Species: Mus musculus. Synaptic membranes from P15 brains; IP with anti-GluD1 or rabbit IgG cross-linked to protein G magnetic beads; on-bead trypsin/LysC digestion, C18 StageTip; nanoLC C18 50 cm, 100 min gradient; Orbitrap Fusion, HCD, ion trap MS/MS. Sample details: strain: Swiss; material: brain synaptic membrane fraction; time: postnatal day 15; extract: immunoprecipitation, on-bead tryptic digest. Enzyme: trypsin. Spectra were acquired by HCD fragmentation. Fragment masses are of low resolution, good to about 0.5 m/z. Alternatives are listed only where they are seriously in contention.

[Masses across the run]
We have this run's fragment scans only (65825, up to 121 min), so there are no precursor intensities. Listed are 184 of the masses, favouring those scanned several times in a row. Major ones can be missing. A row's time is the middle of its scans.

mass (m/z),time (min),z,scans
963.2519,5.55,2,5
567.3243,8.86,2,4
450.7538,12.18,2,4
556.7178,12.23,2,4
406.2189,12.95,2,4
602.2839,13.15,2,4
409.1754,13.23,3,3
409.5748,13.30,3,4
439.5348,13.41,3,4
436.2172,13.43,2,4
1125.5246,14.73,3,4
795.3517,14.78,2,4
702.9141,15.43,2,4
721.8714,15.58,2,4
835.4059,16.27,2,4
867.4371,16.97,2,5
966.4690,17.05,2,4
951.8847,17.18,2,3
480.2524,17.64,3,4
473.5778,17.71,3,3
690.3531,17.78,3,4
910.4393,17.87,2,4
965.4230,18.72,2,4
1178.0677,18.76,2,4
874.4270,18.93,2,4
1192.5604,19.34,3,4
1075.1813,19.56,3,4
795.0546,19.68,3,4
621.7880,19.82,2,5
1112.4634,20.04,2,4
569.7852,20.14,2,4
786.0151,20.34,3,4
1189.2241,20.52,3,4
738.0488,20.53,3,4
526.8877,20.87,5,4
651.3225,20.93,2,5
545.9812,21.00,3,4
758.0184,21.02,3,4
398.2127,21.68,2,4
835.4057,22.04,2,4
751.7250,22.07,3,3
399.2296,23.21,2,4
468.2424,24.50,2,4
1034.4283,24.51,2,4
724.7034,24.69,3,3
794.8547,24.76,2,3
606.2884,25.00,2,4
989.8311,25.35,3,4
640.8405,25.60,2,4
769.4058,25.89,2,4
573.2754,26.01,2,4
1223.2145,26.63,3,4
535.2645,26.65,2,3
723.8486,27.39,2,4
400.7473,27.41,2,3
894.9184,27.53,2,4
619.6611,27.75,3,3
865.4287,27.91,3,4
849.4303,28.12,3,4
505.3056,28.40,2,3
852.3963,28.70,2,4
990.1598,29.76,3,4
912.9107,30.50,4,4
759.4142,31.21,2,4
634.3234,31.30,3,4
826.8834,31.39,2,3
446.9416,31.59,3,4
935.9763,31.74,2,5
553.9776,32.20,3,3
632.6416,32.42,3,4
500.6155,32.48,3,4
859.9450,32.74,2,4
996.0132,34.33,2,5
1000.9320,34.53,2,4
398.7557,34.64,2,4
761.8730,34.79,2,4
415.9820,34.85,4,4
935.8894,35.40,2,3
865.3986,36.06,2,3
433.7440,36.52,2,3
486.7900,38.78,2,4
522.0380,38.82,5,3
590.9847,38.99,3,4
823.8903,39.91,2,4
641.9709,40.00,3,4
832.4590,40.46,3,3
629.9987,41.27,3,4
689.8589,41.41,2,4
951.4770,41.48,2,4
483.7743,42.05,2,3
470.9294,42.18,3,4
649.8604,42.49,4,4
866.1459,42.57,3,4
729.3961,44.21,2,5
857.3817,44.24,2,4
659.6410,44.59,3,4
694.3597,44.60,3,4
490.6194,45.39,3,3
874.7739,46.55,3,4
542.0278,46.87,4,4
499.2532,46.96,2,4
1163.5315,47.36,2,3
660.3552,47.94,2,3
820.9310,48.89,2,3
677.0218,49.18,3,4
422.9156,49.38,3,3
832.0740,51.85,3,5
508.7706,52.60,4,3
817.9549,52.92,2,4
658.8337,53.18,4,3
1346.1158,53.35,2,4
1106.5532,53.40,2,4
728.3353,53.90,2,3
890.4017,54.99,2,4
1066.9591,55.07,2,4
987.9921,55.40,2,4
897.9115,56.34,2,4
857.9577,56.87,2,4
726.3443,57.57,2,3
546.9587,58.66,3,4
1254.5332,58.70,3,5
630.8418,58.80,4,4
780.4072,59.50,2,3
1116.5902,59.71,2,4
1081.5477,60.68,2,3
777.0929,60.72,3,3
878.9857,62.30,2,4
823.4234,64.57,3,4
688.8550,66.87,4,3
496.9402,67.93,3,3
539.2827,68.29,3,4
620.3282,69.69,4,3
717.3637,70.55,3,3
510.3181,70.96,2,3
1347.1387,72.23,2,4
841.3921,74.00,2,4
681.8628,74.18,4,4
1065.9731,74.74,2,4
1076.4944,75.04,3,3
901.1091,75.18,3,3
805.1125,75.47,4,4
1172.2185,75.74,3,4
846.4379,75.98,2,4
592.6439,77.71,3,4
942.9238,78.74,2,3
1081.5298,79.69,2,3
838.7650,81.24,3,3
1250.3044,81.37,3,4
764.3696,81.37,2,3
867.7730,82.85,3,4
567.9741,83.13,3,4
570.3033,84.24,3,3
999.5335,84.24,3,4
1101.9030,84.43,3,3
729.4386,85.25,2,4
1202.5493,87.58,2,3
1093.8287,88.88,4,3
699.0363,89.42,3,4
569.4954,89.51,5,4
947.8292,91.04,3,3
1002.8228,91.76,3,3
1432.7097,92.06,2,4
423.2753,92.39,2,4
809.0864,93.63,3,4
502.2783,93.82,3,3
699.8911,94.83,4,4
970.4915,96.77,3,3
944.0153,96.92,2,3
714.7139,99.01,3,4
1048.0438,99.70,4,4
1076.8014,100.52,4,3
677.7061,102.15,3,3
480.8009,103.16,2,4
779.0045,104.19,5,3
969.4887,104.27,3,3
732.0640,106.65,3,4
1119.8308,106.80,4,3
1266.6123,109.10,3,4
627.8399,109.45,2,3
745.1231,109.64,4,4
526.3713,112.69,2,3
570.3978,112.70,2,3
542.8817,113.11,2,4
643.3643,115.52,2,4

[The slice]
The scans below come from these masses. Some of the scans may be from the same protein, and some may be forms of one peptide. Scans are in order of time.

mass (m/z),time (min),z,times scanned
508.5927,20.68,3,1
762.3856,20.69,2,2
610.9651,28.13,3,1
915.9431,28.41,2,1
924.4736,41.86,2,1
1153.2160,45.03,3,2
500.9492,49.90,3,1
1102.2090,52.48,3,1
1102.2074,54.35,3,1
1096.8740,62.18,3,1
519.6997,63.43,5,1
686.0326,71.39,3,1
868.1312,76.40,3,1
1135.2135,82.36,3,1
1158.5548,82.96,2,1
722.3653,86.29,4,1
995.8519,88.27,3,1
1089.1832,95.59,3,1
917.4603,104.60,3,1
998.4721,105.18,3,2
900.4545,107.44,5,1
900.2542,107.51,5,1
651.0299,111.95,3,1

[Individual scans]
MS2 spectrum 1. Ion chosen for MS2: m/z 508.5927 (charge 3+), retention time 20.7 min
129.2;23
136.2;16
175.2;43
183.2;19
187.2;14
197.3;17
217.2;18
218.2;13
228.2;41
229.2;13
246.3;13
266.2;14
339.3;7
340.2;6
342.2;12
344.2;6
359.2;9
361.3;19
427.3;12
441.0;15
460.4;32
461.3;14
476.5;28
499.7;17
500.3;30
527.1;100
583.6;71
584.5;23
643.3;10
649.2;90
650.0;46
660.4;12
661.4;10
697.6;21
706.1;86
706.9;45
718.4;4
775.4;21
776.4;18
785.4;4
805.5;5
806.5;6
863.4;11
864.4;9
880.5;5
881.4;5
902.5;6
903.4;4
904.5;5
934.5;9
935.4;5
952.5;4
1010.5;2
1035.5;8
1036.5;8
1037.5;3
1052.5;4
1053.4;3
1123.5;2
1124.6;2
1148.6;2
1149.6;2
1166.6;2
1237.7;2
Proposed peptide: INMLTAGYAERER [confident]
Protein: Connector enhancer of kinase suppressor of ras 2 (Cnksr2, Q80YA9)
Peak assignments: 136.2 Y immonium; 175.2 y1; 228.2 b2; 342.2 b3-NH3 or b7-H2O^2; 359.2 b3; 441.0 y7^2; 460.4 y3; 461.3 y3 isotope; 476.5 y8^2; 527.1 y9^2; 583.6 y10^2; 643.3 y5-NH3; 649.2 y11^2; 660.4 y5; 706.1 y12^2; 805.5 y6-H2O; 806.5 y6-NH3; 863.4 y7-NH3; 880.5 y7; 934.5 y8-NH3; 1035.5 y9-NH3; 1052.5 y9; 1148.6 y10-NH3

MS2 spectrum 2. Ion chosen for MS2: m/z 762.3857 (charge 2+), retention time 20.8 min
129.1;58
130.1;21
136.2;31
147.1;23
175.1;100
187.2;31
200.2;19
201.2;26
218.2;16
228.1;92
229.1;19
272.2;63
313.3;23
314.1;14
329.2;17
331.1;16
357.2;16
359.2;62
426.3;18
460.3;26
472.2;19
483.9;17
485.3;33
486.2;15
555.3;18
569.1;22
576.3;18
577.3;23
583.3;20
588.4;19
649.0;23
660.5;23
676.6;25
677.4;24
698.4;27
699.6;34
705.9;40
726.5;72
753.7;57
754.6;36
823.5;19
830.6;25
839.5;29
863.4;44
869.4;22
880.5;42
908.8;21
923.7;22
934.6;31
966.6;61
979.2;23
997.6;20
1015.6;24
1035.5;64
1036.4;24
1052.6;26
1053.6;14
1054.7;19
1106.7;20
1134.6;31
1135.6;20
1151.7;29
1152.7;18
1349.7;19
The same neutral mass as scan 1, in a different charge state and at about the same time. The peaks in common include scan 1's y1, y3, y5, y7, y9, y10^2, y11^2 and y12^2.
Proposed peptide: INMLTAGYAERER [confident]
Protein: Connector enhancer of kinase suppressor of ras 2 (Cnksr2, Q80YA9)
Peak assignments: 136.2 Y immonium; 175.1 y1; 200.2 a2; 228.1 b2; 331.1 a3; 359.2 b3; 460.3 y3; 472.2 b4; 555.3 b5-H2O; 583.3 y10^2; 649.0 y11^2; 660.5 y5; 705.9 y12^2; 753.7 p-H2O^2; 823.5 y6; 863.4 y7-NH3; 880.5 y7; 1035.5 y9-NH3; 1036.4 y9-NH3 isotope; 1052.6 y9; 1053.6 y9 isotope; 1349.7 b12

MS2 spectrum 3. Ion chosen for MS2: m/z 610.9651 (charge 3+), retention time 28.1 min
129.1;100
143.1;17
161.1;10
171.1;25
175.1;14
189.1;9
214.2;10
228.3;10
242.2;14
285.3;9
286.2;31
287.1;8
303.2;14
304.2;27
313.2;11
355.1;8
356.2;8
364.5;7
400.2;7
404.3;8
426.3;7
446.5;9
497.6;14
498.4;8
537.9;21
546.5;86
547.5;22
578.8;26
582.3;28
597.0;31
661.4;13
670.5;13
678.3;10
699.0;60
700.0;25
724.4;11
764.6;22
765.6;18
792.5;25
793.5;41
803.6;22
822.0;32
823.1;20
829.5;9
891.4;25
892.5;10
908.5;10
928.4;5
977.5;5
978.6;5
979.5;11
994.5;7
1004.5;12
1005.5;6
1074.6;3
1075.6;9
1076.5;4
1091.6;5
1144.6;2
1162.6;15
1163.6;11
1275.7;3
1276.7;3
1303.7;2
Proposed peptide: STDMGFTPPSSPPTRPR [confident]
Protein: Kinesin-like protein KIF21B (Kif21b, Q9QXL1)
Peak assignments: 161.1 a2; 171.1 b2-H2O; 175.1 y1; 189.1 b2; 286.2 b3-H2O; 304.2 b3; 497.6 y9^2; 546.5 y10^2; 582.3 y16^3; 597.0 y11^2; 661.4 y12-H2O^2; 670.5 y12^2; 699.0 y13^2; 764.6 y14^2; 792.5 y7-H2O; 793.5 y7-NH3; 822.0 y15^2; 977.5 y9-NH3; 994.5 y9; 1074.6 y10-NH3; 1091.6 y10

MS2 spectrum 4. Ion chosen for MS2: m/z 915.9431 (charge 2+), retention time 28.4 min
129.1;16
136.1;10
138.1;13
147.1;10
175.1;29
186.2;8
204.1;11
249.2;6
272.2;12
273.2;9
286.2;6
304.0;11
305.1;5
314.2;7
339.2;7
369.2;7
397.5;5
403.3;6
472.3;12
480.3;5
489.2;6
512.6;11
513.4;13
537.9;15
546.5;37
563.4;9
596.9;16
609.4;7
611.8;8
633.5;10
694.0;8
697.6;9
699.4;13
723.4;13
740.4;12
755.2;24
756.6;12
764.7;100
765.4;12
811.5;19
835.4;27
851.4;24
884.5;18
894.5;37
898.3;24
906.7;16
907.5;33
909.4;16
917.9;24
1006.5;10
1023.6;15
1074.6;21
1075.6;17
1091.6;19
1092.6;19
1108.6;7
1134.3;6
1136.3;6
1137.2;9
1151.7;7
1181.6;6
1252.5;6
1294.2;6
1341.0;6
The same neutral mass as scan 3, at another charge and at about the same time. Shared peaks include that scan's b3, y1, y10, y10^2, y11^2 and y14^2.
Proposed peptide: STDMGFTPPSSPPTRPR [probable]
Protein: Kinesin-like protein KIF21B (Kif21b, Q9QXL1)
Peak assignments: 175.1 y1; 272.2 y2; 286.2 b3-H2O; 304.0 b3; 546.5 y10^2; 596.9 y11^2; 609.4 y5-NH3; 723.4 y6; 740.4 b7; 764.7 y14^2; 1074.6 y10-NH3; 1075.6 y10-NH3 isotope; 1091.6 y10; 1108.6 b11

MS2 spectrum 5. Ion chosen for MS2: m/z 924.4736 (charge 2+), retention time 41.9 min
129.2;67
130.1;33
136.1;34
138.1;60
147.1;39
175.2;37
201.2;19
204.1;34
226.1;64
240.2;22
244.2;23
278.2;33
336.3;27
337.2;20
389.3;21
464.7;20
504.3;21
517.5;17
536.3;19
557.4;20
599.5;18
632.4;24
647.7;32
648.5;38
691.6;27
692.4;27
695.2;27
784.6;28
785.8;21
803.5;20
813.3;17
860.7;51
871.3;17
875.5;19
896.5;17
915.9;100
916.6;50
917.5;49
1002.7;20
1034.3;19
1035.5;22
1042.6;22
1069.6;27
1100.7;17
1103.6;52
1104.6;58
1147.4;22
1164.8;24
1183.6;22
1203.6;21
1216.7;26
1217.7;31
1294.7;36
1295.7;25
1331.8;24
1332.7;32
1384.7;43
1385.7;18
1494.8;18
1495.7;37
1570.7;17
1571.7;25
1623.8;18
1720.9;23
Proposed peptide: KPQYDIWGNTVNVASR [confident]
Protein: Adenylate cyclase type 2 (Adcy2, Q80TL1) (or a close relative)
Peak assignments: 136.1 Y immonium; 175.2 y1; 226.1 b2; 244.2 y2-H2O; 336.3 b3-H2O; 517.5 b4; 632.4 b5; 860.7 y15^2 or y8; 915.9 p-H2O^2; 917.5 y9; 1103.6 y10; 1203.6 b10; 1216.7 y11; 1331.8 y12; 1494.8 y13

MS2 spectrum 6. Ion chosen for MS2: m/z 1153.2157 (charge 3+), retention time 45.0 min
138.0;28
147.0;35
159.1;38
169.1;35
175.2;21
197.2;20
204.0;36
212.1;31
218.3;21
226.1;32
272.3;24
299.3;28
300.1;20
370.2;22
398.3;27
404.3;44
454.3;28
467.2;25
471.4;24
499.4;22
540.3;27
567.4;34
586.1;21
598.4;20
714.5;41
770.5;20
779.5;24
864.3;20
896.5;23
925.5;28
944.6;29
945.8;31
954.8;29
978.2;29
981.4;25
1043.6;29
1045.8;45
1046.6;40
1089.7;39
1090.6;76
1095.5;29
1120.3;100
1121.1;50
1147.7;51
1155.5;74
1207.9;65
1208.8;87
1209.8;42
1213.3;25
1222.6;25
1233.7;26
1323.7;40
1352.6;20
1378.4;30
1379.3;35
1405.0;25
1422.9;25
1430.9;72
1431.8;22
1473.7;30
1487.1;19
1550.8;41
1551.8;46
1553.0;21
Proposed peptide: VPNSSLSQTEPQVSN[+0.9840]SHNPTSAEEQQLYWAK [possible]; or VPNSSLSQTEPQVSNSHNPTSAEEQQLYWAK picked at isotope +1 [unlikely]; or VPNSSLSQTEPQVSNSHN[+0.9840]PTSAEEQQLYWAK [unlikely]
Protein: Dual E2 ubiquitin-conjugating enzyme/E3 ubiquitin-protein ligase BIRC6 (Birc6, O88738), if the peptide is right
Peak assignments (first sequence): 147.0 y1; 159.1 W immonium; 169.1 a2; 197.2 b2; 218.3 y2; 398.3 b4; 404.3 y3; 467.2 b5-H2O; 567.4 y4; 598.4 b6; 896.5 b9-H2O; 925.5 y24^3; 954.8 b18^2; 1043.6 b10; 1095.5 y19^2; 1120.3 y30^3; 1207.9 y21^2; 1352.6 y11; 1430.9 y25^2; 1487.1 y26^2; 1550.8 y13

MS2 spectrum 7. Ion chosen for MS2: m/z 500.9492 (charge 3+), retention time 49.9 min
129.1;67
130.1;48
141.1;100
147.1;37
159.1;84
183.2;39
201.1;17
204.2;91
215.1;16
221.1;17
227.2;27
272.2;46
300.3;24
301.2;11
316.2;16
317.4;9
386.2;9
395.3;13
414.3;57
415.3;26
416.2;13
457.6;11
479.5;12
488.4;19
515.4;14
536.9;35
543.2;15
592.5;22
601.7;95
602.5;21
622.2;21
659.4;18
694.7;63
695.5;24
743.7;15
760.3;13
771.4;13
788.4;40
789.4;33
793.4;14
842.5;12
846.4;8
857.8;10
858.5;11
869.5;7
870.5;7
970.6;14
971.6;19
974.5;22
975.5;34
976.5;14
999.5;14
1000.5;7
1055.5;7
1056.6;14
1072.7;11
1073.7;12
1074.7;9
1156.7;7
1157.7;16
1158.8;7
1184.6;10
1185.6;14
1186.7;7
Proposed peptide: IWELNRFQPIGK [confident]
Protein: Kinesin-like protein KIF21B (Kif21b, Q9QXL1)
Peak assignments: 129.1 y1-H2O; 147.1 y1; 159.1 W immonium; 204.2 y2; 272.2 a2; 300.3 b2 or y3-NH3; 414.3 y4; 536.9 y9^2; 601.7 y10^2; 694.7 y11^2; 1072.7 y9; 1156.7 a9; 1184.6 b9

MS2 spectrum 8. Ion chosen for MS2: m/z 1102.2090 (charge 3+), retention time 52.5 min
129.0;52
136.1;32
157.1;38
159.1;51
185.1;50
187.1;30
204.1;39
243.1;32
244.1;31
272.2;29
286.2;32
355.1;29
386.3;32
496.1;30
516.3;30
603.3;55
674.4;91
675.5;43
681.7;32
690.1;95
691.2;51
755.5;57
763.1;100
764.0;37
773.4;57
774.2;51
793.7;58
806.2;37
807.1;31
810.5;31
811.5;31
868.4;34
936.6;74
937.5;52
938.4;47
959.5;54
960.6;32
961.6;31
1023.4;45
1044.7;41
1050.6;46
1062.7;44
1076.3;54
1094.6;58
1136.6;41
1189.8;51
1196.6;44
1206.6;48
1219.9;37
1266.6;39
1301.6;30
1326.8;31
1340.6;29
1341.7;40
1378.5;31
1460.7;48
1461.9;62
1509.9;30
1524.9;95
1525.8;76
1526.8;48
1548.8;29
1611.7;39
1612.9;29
Proposed peptide: AITSAQGEHQINQMALSPSGSM[+15.9949]LYVASGNAVR [probable]
Protein: Kinesin-like protein KIF21B (Kif21b, Q9QXL1)
Peak assignments: 136.1 Y immonium; 157.1 a2 or y1-H2O; 185.1 b2; 187.1 b4^2; 286.2 b3; 355.1 b4-H2O; 516.3 y5; 603.3 y6; 674.4 y7; 675.5 y7 isotope; 690.1 b13^2; 755.5 b14^2; 773.4 y8; 806.2 y16^2; 936.6 y9; 937.5 y9 isotope; 1023.4 b10; 1136.6 b11; 1196.6 y11; 1266.6 b24^2; 1340.6 y13; 1509.9 b14; 1524.9 y15; 1525.8 y15 isotope; 1611.7 y16

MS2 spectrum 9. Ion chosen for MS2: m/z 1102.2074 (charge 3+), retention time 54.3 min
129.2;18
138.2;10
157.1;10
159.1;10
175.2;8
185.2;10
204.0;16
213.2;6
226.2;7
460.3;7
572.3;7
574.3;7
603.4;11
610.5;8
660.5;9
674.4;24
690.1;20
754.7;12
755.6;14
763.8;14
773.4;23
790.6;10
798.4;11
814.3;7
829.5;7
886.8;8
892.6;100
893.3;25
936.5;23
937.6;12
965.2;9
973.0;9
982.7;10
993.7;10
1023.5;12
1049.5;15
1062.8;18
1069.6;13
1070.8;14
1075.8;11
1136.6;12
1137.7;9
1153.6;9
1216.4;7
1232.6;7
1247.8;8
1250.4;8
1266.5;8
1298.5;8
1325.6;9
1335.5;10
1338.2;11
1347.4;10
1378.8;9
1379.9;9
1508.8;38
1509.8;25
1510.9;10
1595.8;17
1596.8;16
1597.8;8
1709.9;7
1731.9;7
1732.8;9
The same precursor as scan 8, but 2 min later. A modification may sit on another residue here, which would move the fragments between the two sites. The peaks in common include that scan's b10, b11, b13^2, b24^2, y6, y7, y8 and y9.
Proposed peptide: AITSAQGEHQINQM[+15.9949]ALSPSGSMLYVASGNAVR [confident]
Protein: Kinesin-like protein KIF21B (Kif21b, Q9QXL1)
Peak assignments: 157.1 y1-H2O or a2; 175.2 y1; 185.2 b2; 572.3 b6; 603.4 y6; 674.4 y7; 690.1 b13^2; 773.4 y8; 798.4 y16^2; 892.6 y25^3; 936.5 y9; 937.6 y9 isotope; 1023.5 b10; 1049.5 y10; 1136.6 b11; 1137.7 b11 isotope; 1232.6 b12-H2O; 1266.5 b24^2; 1378.8 b13; 1379.9 b13 isotope; 1508.8 y15; 1509.8 y15 isotope; 1595.8 y16; 1709.9 b16

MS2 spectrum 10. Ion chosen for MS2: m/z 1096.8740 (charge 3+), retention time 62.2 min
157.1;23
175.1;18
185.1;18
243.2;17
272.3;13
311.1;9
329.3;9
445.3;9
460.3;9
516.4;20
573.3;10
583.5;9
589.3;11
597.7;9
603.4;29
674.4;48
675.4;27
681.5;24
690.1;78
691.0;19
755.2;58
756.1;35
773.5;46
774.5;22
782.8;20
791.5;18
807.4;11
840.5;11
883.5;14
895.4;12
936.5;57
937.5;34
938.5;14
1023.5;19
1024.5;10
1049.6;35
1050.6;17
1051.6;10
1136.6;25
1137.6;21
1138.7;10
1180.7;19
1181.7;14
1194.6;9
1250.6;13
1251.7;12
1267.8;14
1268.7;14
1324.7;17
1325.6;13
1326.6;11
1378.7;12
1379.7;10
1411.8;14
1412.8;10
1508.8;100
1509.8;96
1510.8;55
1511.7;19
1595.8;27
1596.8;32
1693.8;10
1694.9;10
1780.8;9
Relative to scan 9, the neutral mass is about 16.00 Da lighter. Recurring here: scan 9's y1, y6, y7, y8, y9, y10, y15 and y16. Shifted by that mass: scan 9's b16 to 1693.8.
Proposed peptide: AITSAQGEHQINQMALSPSGSMLYVASGNAVR [confident]
Protein: Kinesin-like protein KIF21B (Kif21b, Q9QXL1)
Peak assignments: 157.1 y1-H2O or a2; 175.1 y1; 185.1 b2; 516.4 y5; 603.4 y6; 674.4 y7; 675.4 y7 isotope; 690.1 b13^2; 755.2 y15^2 or b14^2; 773.5 y8; 774.5 y8 isotope; 895.4 b9; 936.5 y9; 937.5 y9 isotope; 1023.5 b10; 1024.5 b10 isotope; 1049.6 y10; 1050.6 y10 isotope; 1136.6 b11; 1137.6 b11 isotope; 1180.7 y11; 1181.7 y11 isotope; 1250.6 b12; 1251.7 b12 isotope; 1267.8 y12; 1324.7 y13; 1325.6 y13 isotope; 1378.7 b13; 1379.7 b13 isotope; 1411.8 y14; 1412.8 y14 isotope; 1508.8 y15; 1595.8 y16; 1596.8 y16 isotope; 1693.8 b16; 1694.9 b16 isotope; 1780.8 b17

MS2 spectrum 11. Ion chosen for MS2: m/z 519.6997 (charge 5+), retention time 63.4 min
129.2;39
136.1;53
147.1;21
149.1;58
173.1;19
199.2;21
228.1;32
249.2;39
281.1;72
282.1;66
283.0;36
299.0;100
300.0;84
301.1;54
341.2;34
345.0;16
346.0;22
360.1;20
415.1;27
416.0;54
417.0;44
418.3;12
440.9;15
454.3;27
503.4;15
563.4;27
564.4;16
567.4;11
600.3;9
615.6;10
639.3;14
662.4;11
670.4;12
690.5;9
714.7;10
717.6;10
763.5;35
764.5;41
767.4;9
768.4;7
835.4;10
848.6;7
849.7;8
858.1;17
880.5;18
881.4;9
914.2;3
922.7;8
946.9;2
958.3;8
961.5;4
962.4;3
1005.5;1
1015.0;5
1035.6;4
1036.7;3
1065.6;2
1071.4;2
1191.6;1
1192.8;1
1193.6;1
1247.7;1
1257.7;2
Proposed peptide: LNIIIIAEGAIDRHGKPISSSYVK [probable]
Protein: ATP-dependent 6-phosphofructokinase, liver type (Pfkl, P12382)
Peak assignments: 136.1 Y immonium; 147.1 y1; 228.1 b2; 341.2 b3; 440.9 y8^2 or b8^2; 454.3 b4; 567.4 b5; 615.6 y17^3; 639.3 y18^3; 662.4 b6-H2O; 670.4 y6; 714.7 y20^3; 858.1 y16^2 or b16^2; 880.5 y8; 881.4 y8 isotope; 914.2 y17-NH3^2; 922.7 y17^2; 958.3 y18^2; 1015.0 y19^2; 1065.6 y10

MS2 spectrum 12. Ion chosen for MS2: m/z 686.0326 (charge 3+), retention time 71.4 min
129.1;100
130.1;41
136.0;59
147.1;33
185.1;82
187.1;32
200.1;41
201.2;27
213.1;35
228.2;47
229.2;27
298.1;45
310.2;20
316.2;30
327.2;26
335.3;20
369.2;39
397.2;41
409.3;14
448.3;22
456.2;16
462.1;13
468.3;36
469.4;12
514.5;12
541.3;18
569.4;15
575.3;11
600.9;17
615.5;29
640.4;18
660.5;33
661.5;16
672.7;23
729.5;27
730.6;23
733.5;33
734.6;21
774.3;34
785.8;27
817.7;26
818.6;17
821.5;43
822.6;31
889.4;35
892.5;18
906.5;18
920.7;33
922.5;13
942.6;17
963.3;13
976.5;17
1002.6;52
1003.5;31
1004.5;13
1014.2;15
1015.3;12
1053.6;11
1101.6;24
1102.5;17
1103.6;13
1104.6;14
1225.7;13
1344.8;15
Proposed peptide: EGEVAIIDKVLDNPDLTSK [confident]
Protein: Connector enhancer of kinase suppressor of ras 2 (Cnksr2, Q80YA9)
Peak assignments: 129.1 y1-H2O; 147.1 y1; 187.1 b2; 298.1 b3-H2O; 316.2 b3; 335.3 y3; 397.2 b4-H2O; 448.3 y4; 468.3 b5-H2O; 469.4 b5-H2O isotope; 615.5 y11^2; 660.5 y6; 661.5 y6 isotope; 729.5 y13^2; 774.3 y7; 785.8 y14^2; 821.5 y15^2; 889.4 y8; 1002.6 y9; 1003.5 y9 isotope; 1101.6 y10; 1102.5 y10 isotope; 1344.8 y12

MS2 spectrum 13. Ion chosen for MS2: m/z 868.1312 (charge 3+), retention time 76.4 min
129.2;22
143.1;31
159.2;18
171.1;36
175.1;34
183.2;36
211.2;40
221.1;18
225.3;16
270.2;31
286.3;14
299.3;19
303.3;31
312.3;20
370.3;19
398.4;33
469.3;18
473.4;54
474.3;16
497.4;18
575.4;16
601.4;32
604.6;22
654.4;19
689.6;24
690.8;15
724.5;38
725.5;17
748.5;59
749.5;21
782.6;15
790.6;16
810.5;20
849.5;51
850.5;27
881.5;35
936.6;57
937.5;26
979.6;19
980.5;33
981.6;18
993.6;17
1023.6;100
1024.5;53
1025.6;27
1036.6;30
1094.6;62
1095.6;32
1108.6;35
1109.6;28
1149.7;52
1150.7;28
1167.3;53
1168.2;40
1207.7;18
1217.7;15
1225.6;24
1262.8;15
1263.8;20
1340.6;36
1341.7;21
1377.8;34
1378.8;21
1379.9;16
Proposed peptide: GLVGAVARPTGGIIDMASSTFQGIQR [confident]
Protein: Intermembrane lipid transfer protein VPS13C (Vps13c, Q8BX70)
Peak assignments: 143.1 a2; 171.1 b2; 175.1 y1; 270.2 b3; 299.3 a4; 303.3 y2; 370.3 a5; 398.4 b5; 473.4 y4; 474.3 y4 isotope; 497.4 b6; 575.4 b13^2; 601.4 y5; 689.6 b15^2; 724.5 b8; 725.5 b8 isotope; 748.5 y6; 749.5 y6 isotope; 790.6 b17^2; 849.5 y7; 850.5 y7 isotope; 936.6 y8; 937.5 y8 isotope; 979.6 b11; 1023.6 y9; 1024.5 y9 isotope; 1036.6 b12; 1094.6 y10; 1095.6 y10 isotope; 1149.7 b13; 1167.3 y23^2; 1207.7 y24-H2O^2 or y11-H2O; 1225.6 y11; 1262.8 b14; 1340.6 y12; 1341.7 y12 isotope; 1377.8 b15; 1378.8 b15 isotope

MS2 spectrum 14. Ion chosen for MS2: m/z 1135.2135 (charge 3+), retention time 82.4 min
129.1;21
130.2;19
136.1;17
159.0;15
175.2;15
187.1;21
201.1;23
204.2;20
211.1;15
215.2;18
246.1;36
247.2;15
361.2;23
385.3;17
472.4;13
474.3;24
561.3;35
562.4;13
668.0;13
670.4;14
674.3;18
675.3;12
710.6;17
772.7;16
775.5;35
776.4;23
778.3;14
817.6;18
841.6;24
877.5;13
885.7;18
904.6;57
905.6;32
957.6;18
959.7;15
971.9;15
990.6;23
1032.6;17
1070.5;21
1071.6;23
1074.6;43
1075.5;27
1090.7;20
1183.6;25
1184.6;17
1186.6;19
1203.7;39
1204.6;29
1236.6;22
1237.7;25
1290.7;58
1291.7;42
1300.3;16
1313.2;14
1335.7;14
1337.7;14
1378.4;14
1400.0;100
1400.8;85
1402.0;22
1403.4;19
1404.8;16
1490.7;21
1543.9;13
Proposed peptide: GSINGYHVNGAINDAESVDSLSEGLETLSIDAR [probable]
Protein: Spermatogenesis-associated serine-rich protein 2 (Spats2, Q8K1N4)
Peak assignments: 136.1 Y immonium; 175.2 y1; 246.1 y2; 361.2 y3; 474.3 y4; 561.3 y5; 562.4 y5 isotope; 674.3 y6; 775.5 y7; 776.4 y7 isotope; 841.6 b17-H2O^2; 904.6 y8; 905.6 y8 isotope; 957.6 b19^2; 1070.5 b11; 1074.6 y10; 1075.5 y10 isotope; 1183.6 b12; 1184.6 b12 isotope; 1186.6 y11-NH3; 1203.7 y11; 1204.6 y11 isotope; 1290.7 y12; 1291.7 y12 isotope; 1490.7 y14

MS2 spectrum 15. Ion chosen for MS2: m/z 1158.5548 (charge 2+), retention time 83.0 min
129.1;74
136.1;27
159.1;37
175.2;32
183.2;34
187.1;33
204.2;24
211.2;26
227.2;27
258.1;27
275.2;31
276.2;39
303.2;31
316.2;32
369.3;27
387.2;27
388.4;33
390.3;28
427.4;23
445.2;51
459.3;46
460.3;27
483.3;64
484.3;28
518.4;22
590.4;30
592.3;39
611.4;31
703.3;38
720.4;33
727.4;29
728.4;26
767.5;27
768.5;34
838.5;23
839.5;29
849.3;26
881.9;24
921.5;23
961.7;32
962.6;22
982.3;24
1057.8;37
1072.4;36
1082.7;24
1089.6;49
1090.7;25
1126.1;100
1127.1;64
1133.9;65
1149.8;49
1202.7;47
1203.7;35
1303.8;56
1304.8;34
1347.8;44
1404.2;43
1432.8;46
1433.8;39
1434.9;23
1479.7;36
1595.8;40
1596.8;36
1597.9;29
Proposed peptide: SDLEM[+15.9949]QYETLQ[+0.9840]EELMALKK [possible]; or SDLEM[+15.9949]Q[+0.9840]YETLQEELMALKK [unlikely]; or SDLEM[+15.9949]QYETLQEELMALKK picked at isotope +1 [unlikely]
Protein: Keratin, type I cytoskeletal 9 (KRT9, P35527, Homo sapiens) (or a close relative), a common contaminant, if the peptide is right
Peak assignments (first sequence): 129.1 y1-H2O; 136.1 Y immonium; 175.2 a2; 258.1 y2-NH3; 275.2 y2; 316.2 b3; 388.4 y3; 445.2 b4; 459.3 y4; 590.4 y5; 592.3 b5; 703.3 y6 or b6-NH3; 720.4 b6; 961.7 y8; 962.6 y8 isotope; 1057.8 y17^2; 1149.8 p-H2O^2; 1203.7 y10; 1433.8 y12; 1434.9 y12 isotope; 1596.8 y13; 1597.9 y13 isotope

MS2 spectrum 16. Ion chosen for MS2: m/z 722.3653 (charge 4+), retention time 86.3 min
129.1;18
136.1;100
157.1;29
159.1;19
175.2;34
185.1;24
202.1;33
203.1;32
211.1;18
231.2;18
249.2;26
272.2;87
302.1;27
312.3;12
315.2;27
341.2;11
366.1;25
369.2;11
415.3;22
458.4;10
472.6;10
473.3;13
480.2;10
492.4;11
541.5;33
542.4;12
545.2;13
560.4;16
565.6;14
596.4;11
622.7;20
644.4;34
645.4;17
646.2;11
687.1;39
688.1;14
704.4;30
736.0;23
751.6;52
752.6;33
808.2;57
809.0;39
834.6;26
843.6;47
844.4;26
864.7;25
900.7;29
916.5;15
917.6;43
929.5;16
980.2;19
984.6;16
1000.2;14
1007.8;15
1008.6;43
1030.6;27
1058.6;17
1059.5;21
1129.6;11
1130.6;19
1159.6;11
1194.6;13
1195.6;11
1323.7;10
Proposed peptide: IATETDQIGTEIIEELGEQRDQLER [confident]
Protein: Vesicle transport through interaction with t-SNAREs homolog 1B (Vti1b, O88384)
Peak assignments: 157.1 a2 or y1-H2O; 175.2 y1; 185.1 b2; 415.3 b4; 545.2 y4; 687.1 y11^2; 751.6 y12^2; 808.2 y13^2; 864.7 y14^2; 929.5 b9; 1007.8 y17^2; 1030.6 b10; 1130.6 y9; 1159.6 b11

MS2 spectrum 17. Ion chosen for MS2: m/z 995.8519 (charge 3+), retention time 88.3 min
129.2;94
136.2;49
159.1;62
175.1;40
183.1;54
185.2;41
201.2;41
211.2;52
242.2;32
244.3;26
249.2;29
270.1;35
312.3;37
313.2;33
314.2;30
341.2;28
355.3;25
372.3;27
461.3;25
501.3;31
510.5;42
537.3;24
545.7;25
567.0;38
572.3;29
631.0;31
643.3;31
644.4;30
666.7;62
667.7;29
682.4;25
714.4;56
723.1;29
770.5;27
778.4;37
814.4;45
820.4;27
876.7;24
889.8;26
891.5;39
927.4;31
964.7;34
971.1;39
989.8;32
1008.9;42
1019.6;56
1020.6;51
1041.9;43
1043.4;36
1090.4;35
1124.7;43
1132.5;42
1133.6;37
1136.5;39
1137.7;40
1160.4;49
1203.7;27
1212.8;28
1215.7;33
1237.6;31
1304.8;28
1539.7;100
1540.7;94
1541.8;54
Proposed peptide: KIPPANGQAAAIQALPTDWLIYDEMTR picked at isotope +2 [probable]
Protein: 3'-5' RNA helicase YTHDC2 (Ythdc2, B2RR83)
Peak assignments: 136.2 Y immonium; 159.1 W immonium; 175.1 y1; 242.2 b2; 510.5 b11^2; 567.0 b12^2; 631.0 b13^2; 666.7 b14^2; 723.1 b15^2; 770.5 y12^2; 814.4 y6; 927.4 y7; 1019.6 b11; 1132.5 b12; 1133.6 b12 isotope; 1539.7 y12; 1540.7 y12 isotope

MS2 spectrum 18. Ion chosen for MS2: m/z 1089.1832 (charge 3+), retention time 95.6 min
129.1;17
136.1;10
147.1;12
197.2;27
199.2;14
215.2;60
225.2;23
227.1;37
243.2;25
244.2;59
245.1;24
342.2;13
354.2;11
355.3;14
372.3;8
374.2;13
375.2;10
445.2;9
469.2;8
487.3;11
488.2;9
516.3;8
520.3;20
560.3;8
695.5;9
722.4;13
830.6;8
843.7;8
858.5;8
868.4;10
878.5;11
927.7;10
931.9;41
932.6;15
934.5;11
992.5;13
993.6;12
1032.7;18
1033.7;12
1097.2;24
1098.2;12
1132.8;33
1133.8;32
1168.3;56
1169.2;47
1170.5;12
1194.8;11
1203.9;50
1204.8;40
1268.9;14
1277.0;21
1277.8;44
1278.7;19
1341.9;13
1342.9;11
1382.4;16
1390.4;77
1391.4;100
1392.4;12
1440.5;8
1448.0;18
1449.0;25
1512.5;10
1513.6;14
Proposed peptide: ELEDPEFAAAETLDRTGSVLENGVSDFEPK [confident]
Protein: Spermatogenesis-associated serine-rich protein 2 (Spats2, Q8K1N4)
Peak assignments: 129.1 y1-H2O; 147.1 y1; 215.2 a2; 225.2 b2-H2O; 227.1 y2-NH3; 243.2 b2; 244.2 y2; 354.2 b3-H2O; 355.3 y3-H2O; 372.3 b3; 469.2 b4-H2O; 487.3 b4; 520.3 y4; 695.5 b6-H2O; 722.4 y6; 878.5 y8; 992.5 y9; 1032.7 y19^2; 1097.2 y20^2; 1132.8 y21^2; 1168.3 y22^2; 1194.8 b22^2 or y23-H2O^2; 1203.9 y23^2; 1277.0 y24^2; 1341.9 y25^2; 1390.4 y26^2; 1448.0 y27^2; 1512.5 y28^2

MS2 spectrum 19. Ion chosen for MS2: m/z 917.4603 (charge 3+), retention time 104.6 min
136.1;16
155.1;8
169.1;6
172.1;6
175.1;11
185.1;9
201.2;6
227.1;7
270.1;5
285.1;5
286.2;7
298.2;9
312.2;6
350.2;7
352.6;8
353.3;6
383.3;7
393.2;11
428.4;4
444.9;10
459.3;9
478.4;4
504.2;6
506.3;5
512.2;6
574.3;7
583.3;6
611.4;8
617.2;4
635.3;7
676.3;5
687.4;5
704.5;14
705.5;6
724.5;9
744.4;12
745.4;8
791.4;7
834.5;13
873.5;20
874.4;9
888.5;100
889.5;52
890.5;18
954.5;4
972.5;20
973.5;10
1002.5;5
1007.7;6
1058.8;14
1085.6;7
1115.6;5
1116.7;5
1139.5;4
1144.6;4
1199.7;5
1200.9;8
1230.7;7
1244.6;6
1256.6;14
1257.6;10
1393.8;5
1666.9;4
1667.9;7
Proposed peptide: GPVEEVLYDNAGLYDNLPSPTIFAR [confident]
Protein: Actin filament associated protein 1 (Afap1, A0A1D5RLL0)
Peak assignments: 136.1 Y immonium; 155.1 b2; 175.1 y1; 383.3 b4; 393.2 y3; 444.9 y8^2; 506.3 y4; 512.2 b5; 583.3 a6; 611.4 b6; 687.4 y6-NH3; 704.5 y6; 705.5 y6 isotope; 724.5 b7; 791.4 y7; 888.5 y8; 889.5 y8 isotope; 1002.5 b9; 1115.6 y10; 1116.7 b10; 1230.7 y11; 1244.6 b12; 1393.8 y12

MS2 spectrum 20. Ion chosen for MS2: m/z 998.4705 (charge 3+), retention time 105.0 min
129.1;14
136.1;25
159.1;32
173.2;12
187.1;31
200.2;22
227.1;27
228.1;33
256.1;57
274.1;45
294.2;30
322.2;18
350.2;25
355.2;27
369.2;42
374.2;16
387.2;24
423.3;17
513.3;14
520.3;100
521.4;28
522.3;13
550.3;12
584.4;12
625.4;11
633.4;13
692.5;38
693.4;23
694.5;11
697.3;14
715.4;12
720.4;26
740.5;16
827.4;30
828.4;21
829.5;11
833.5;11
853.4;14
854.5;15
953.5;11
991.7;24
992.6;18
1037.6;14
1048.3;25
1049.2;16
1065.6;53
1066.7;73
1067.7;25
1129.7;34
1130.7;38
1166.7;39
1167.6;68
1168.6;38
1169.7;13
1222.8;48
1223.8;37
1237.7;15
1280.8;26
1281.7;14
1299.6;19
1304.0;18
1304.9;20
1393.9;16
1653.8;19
Proposed peptide: DASLYWYINEEDEKAEGFISLPEFK [confident]
Protein: Connector enhancer of kinase suppressor of ras 2 (Cnksr2, Q80YA9)
Peak assignments: 136.1 Y immonium; 159.1 W immonium; 187.1 b2; 256.1 b3-H2O; 274.1 b3; 294.2 y2; 369.2 b4-H2O; 387.2 b4; 423.3 y3; 520.3 y4; 521.4 y4 isotope; 550.3 b5; 633.4 y5; 720.4 y6; 833.5 y7; 991.7 y17^2; 1037.6 y9; 1048.3 y18^2; 1129.7 y19^2; 1166.7 y10; 1222.8 y20^2; 1237.7 y11 or b21^2; 1304.0 y21^2

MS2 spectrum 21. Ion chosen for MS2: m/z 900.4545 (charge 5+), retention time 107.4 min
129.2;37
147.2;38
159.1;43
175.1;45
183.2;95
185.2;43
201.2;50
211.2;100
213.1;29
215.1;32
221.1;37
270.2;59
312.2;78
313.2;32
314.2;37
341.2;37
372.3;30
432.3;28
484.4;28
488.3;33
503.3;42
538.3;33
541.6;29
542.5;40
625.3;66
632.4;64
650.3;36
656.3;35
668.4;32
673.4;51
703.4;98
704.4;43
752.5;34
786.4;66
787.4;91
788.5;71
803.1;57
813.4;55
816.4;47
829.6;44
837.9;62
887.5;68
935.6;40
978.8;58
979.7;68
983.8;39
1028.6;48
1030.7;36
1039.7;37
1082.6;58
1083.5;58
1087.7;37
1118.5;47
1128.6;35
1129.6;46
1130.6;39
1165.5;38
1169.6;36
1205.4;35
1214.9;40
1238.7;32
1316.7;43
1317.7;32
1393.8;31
Proposed peptide: RSWQDLIETPLTSSGLHYLQTLPLEDSVFSDSAAISPEHR picked at isotope +2 [probable]
Protein: Connector enhancer of kinase suppressor of ras 2 (Cnksr2, Q80YA9)
Peak assignments: 129.2 a1; 159.1 W immonium; 175.1 y1; 312.2 y2; 484.4 y9^2; 538.3 y4; 541.6 y10^2; 625.3 y5; 673.4 b5; 786.4 b6; 1028.6 b8; 1082.6 y10; 1129.6 b9; 1130.6 b9 isotope; 1169.6 y11; 1316.7 y12; 1317.7 y12 isotope

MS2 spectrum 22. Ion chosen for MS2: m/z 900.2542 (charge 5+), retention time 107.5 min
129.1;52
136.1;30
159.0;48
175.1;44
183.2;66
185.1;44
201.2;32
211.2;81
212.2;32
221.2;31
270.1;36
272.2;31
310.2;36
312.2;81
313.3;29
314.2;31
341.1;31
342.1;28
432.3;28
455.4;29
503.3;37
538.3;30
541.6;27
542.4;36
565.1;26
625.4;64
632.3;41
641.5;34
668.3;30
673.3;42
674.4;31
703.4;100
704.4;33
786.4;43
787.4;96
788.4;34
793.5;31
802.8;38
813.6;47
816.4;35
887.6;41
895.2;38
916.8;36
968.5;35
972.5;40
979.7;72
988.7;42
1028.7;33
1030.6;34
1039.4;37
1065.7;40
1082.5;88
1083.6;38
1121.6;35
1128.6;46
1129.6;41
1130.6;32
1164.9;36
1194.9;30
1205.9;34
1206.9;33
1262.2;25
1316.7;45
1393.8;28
Proposed peptide: RSWQDLIETPLTSSGLHYLQTLPLEDSVFSDSAAISPEHR picked at isotope +1 [probable]
Protein: Connector enhancer of kinase suppressor of ras 2 (Cnksr2, Q80YA9)
Peak assignments: 129.1 a1; 136.1 Y immonium; 159.0 W immonium; 175.1 y1; 312.2 y2; 538.3 y4; 541.6 y10^2; 565.1 b9^2; 625.4 y5; 673.3 b5; 786.4 b6; 1082.5 y10; 1083.6 y10 isotope; 1316.7 y12

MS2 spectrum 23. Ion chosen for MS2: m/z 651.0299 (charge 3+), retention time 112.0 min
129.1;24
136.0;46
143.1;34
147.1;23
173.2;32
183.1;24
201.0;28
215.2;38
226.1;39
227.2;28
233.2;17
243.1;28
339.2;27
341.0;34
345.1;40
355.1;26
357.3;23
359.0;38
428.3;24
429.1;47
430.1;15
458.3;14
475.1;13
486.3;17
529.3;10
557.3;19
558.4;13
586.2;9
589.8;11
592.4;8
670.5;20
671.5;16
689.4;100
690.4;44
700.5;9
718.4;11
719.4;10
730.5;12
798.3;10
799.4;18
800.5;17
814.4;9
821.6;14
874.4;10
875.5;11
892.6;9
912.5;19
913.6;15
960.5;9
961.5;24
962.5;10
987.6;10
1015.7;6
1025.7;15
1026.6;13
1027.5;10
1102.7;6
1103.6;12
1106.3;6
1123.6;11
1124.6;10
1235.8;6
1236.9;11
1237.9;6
Proposed peptide: GLMTLQALYGTIPQIFGK [likely]
Protein: Vacuolar protein sorting-associated protein 33A (Vps33a, Q9D2N9), if the peptide is right
Peak assignments: 129.1 y1-H2O; 136.0 Y immonium; 143.1 a2; 147.1 y1; 345.1 y6^2; 592.4 y5; 689.4 y6; 690.4 y6 isotope; 718.4 y13^2; 874.4 b16^2; 960.5 y9; 1123.6 y10; 1124.6 y10 isotope; 1236.9 y11; 1237.9 y11 isotope

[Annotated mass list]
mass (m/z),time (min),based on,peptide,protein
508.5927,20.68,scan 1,INMLTAGYAERER,Cnksr2
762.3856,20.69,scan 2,INMLTAGYAERER,Cnksr2
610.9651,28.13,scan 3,STDMGFTPPSSPPTRPR,Kif21b
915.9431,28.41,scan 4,STDMGFTPPSSPPTRPR,Kif21b
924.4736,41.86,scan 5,KPQYDIWGNTVNVASR,Adcy2 (or a close relative)
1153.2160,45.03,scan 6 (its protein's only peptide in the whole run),VPNSSLSQTEPQVSN[+0.9840]SHNPTSAEEQQLYWAK (only a guess),"Birc6, if the peptide is right (rests on one peptide)"
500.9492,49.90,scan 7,IWELNRFQPIGK,Kif21b
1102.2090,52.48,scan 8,AITSAQGEHQINQMALSPSGSM[+15.9949]LYVASGNAVR,Kif21b
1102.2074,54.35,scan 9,AITSAQGEHQINQM[+15.9949]ALSPSGSMLYVASGNAVR,Kif21b
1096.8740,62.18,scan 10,AITSAQGEHQINQMALSPSGSMLYVASGNAVR,Kif21b
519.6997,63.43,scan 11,LNIIIIAEGAIDRHGKPISSSYVK,Pfkl
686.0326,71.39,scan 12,EGEVAIIDKVLDNPDLTSK,Cnksr2
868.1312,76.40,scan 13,GLVGAVARPTGGIIDMASSTFQGIQR,Vps13c
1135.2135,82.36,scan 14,GSINGYHVNGAINDAESVDSLSEGLETLSIDAR,Spats2
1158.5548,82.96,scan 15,SDLEM[+15.9949]QYETLQ[+0.9840]EELMALKK (only a guess),"KRT9 of Homo sapiens (or a close relative), a contaminant, if the peptide is right"
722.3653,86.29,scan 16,IATETDQIGTEIIEELGEQRDQLER,Vti1b
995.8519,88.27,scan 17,KIPPANGQAAAIQALPTDWLIYDEMTR picked at isotope +2,Ythdc2
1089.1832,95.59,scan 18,ELEDPEFAAAETLDRTGSVLENGVSDFEPK,Spats2
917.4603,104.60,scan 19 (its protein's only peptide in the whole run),GPVEEVLYDNAGLYDNLPSPTIFAR,Afap1 (rests on one peptide)
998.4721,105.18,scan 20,DASLYWYINEEDEKAEGFISLPEFK,Cnksr2
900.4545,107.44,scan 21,RSWQDLIETPLTSSGLHYLQTLPLEDSVFSDSAAISPEHR picked at isotope +2,Cnksr2
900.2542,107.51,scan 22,RSWQDLIETPLTSSGLHYLQTLPLEDSVFSDSAAISPEHR picked at isotope +1,Cnksr2
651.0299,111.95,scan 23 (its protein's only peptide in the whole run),GLMTLQALYGTIPQIFGK (uncertain),"Vps33a, if the peptide is right (rests on one peptide)"

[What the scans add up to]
- Scans 1, 2, 12, 20, 21 and 22: 4 peptides of Connector enhancer of kinase suppressor of ras 2 (Cnksr2, Q80YA9). These scans cover residues 600-624, 664-676, 766-805 and 964-982 of its 1032 residues.
- Scans 3, 4, 7, 8, 9 and 10: 3 peptides of Kinesin-like protein KIF21B (Kif21b, Q9QXL1). These scans cover residues 1233-1249 and 1407-1450 of its 1668 residues.
- Scans 14 and 18: 2 peptides of Spermatogenesis-associated serine-rich protein 2 (Spats2, Q8K1N4). These scans cover residues 126-188 of its 545 residues.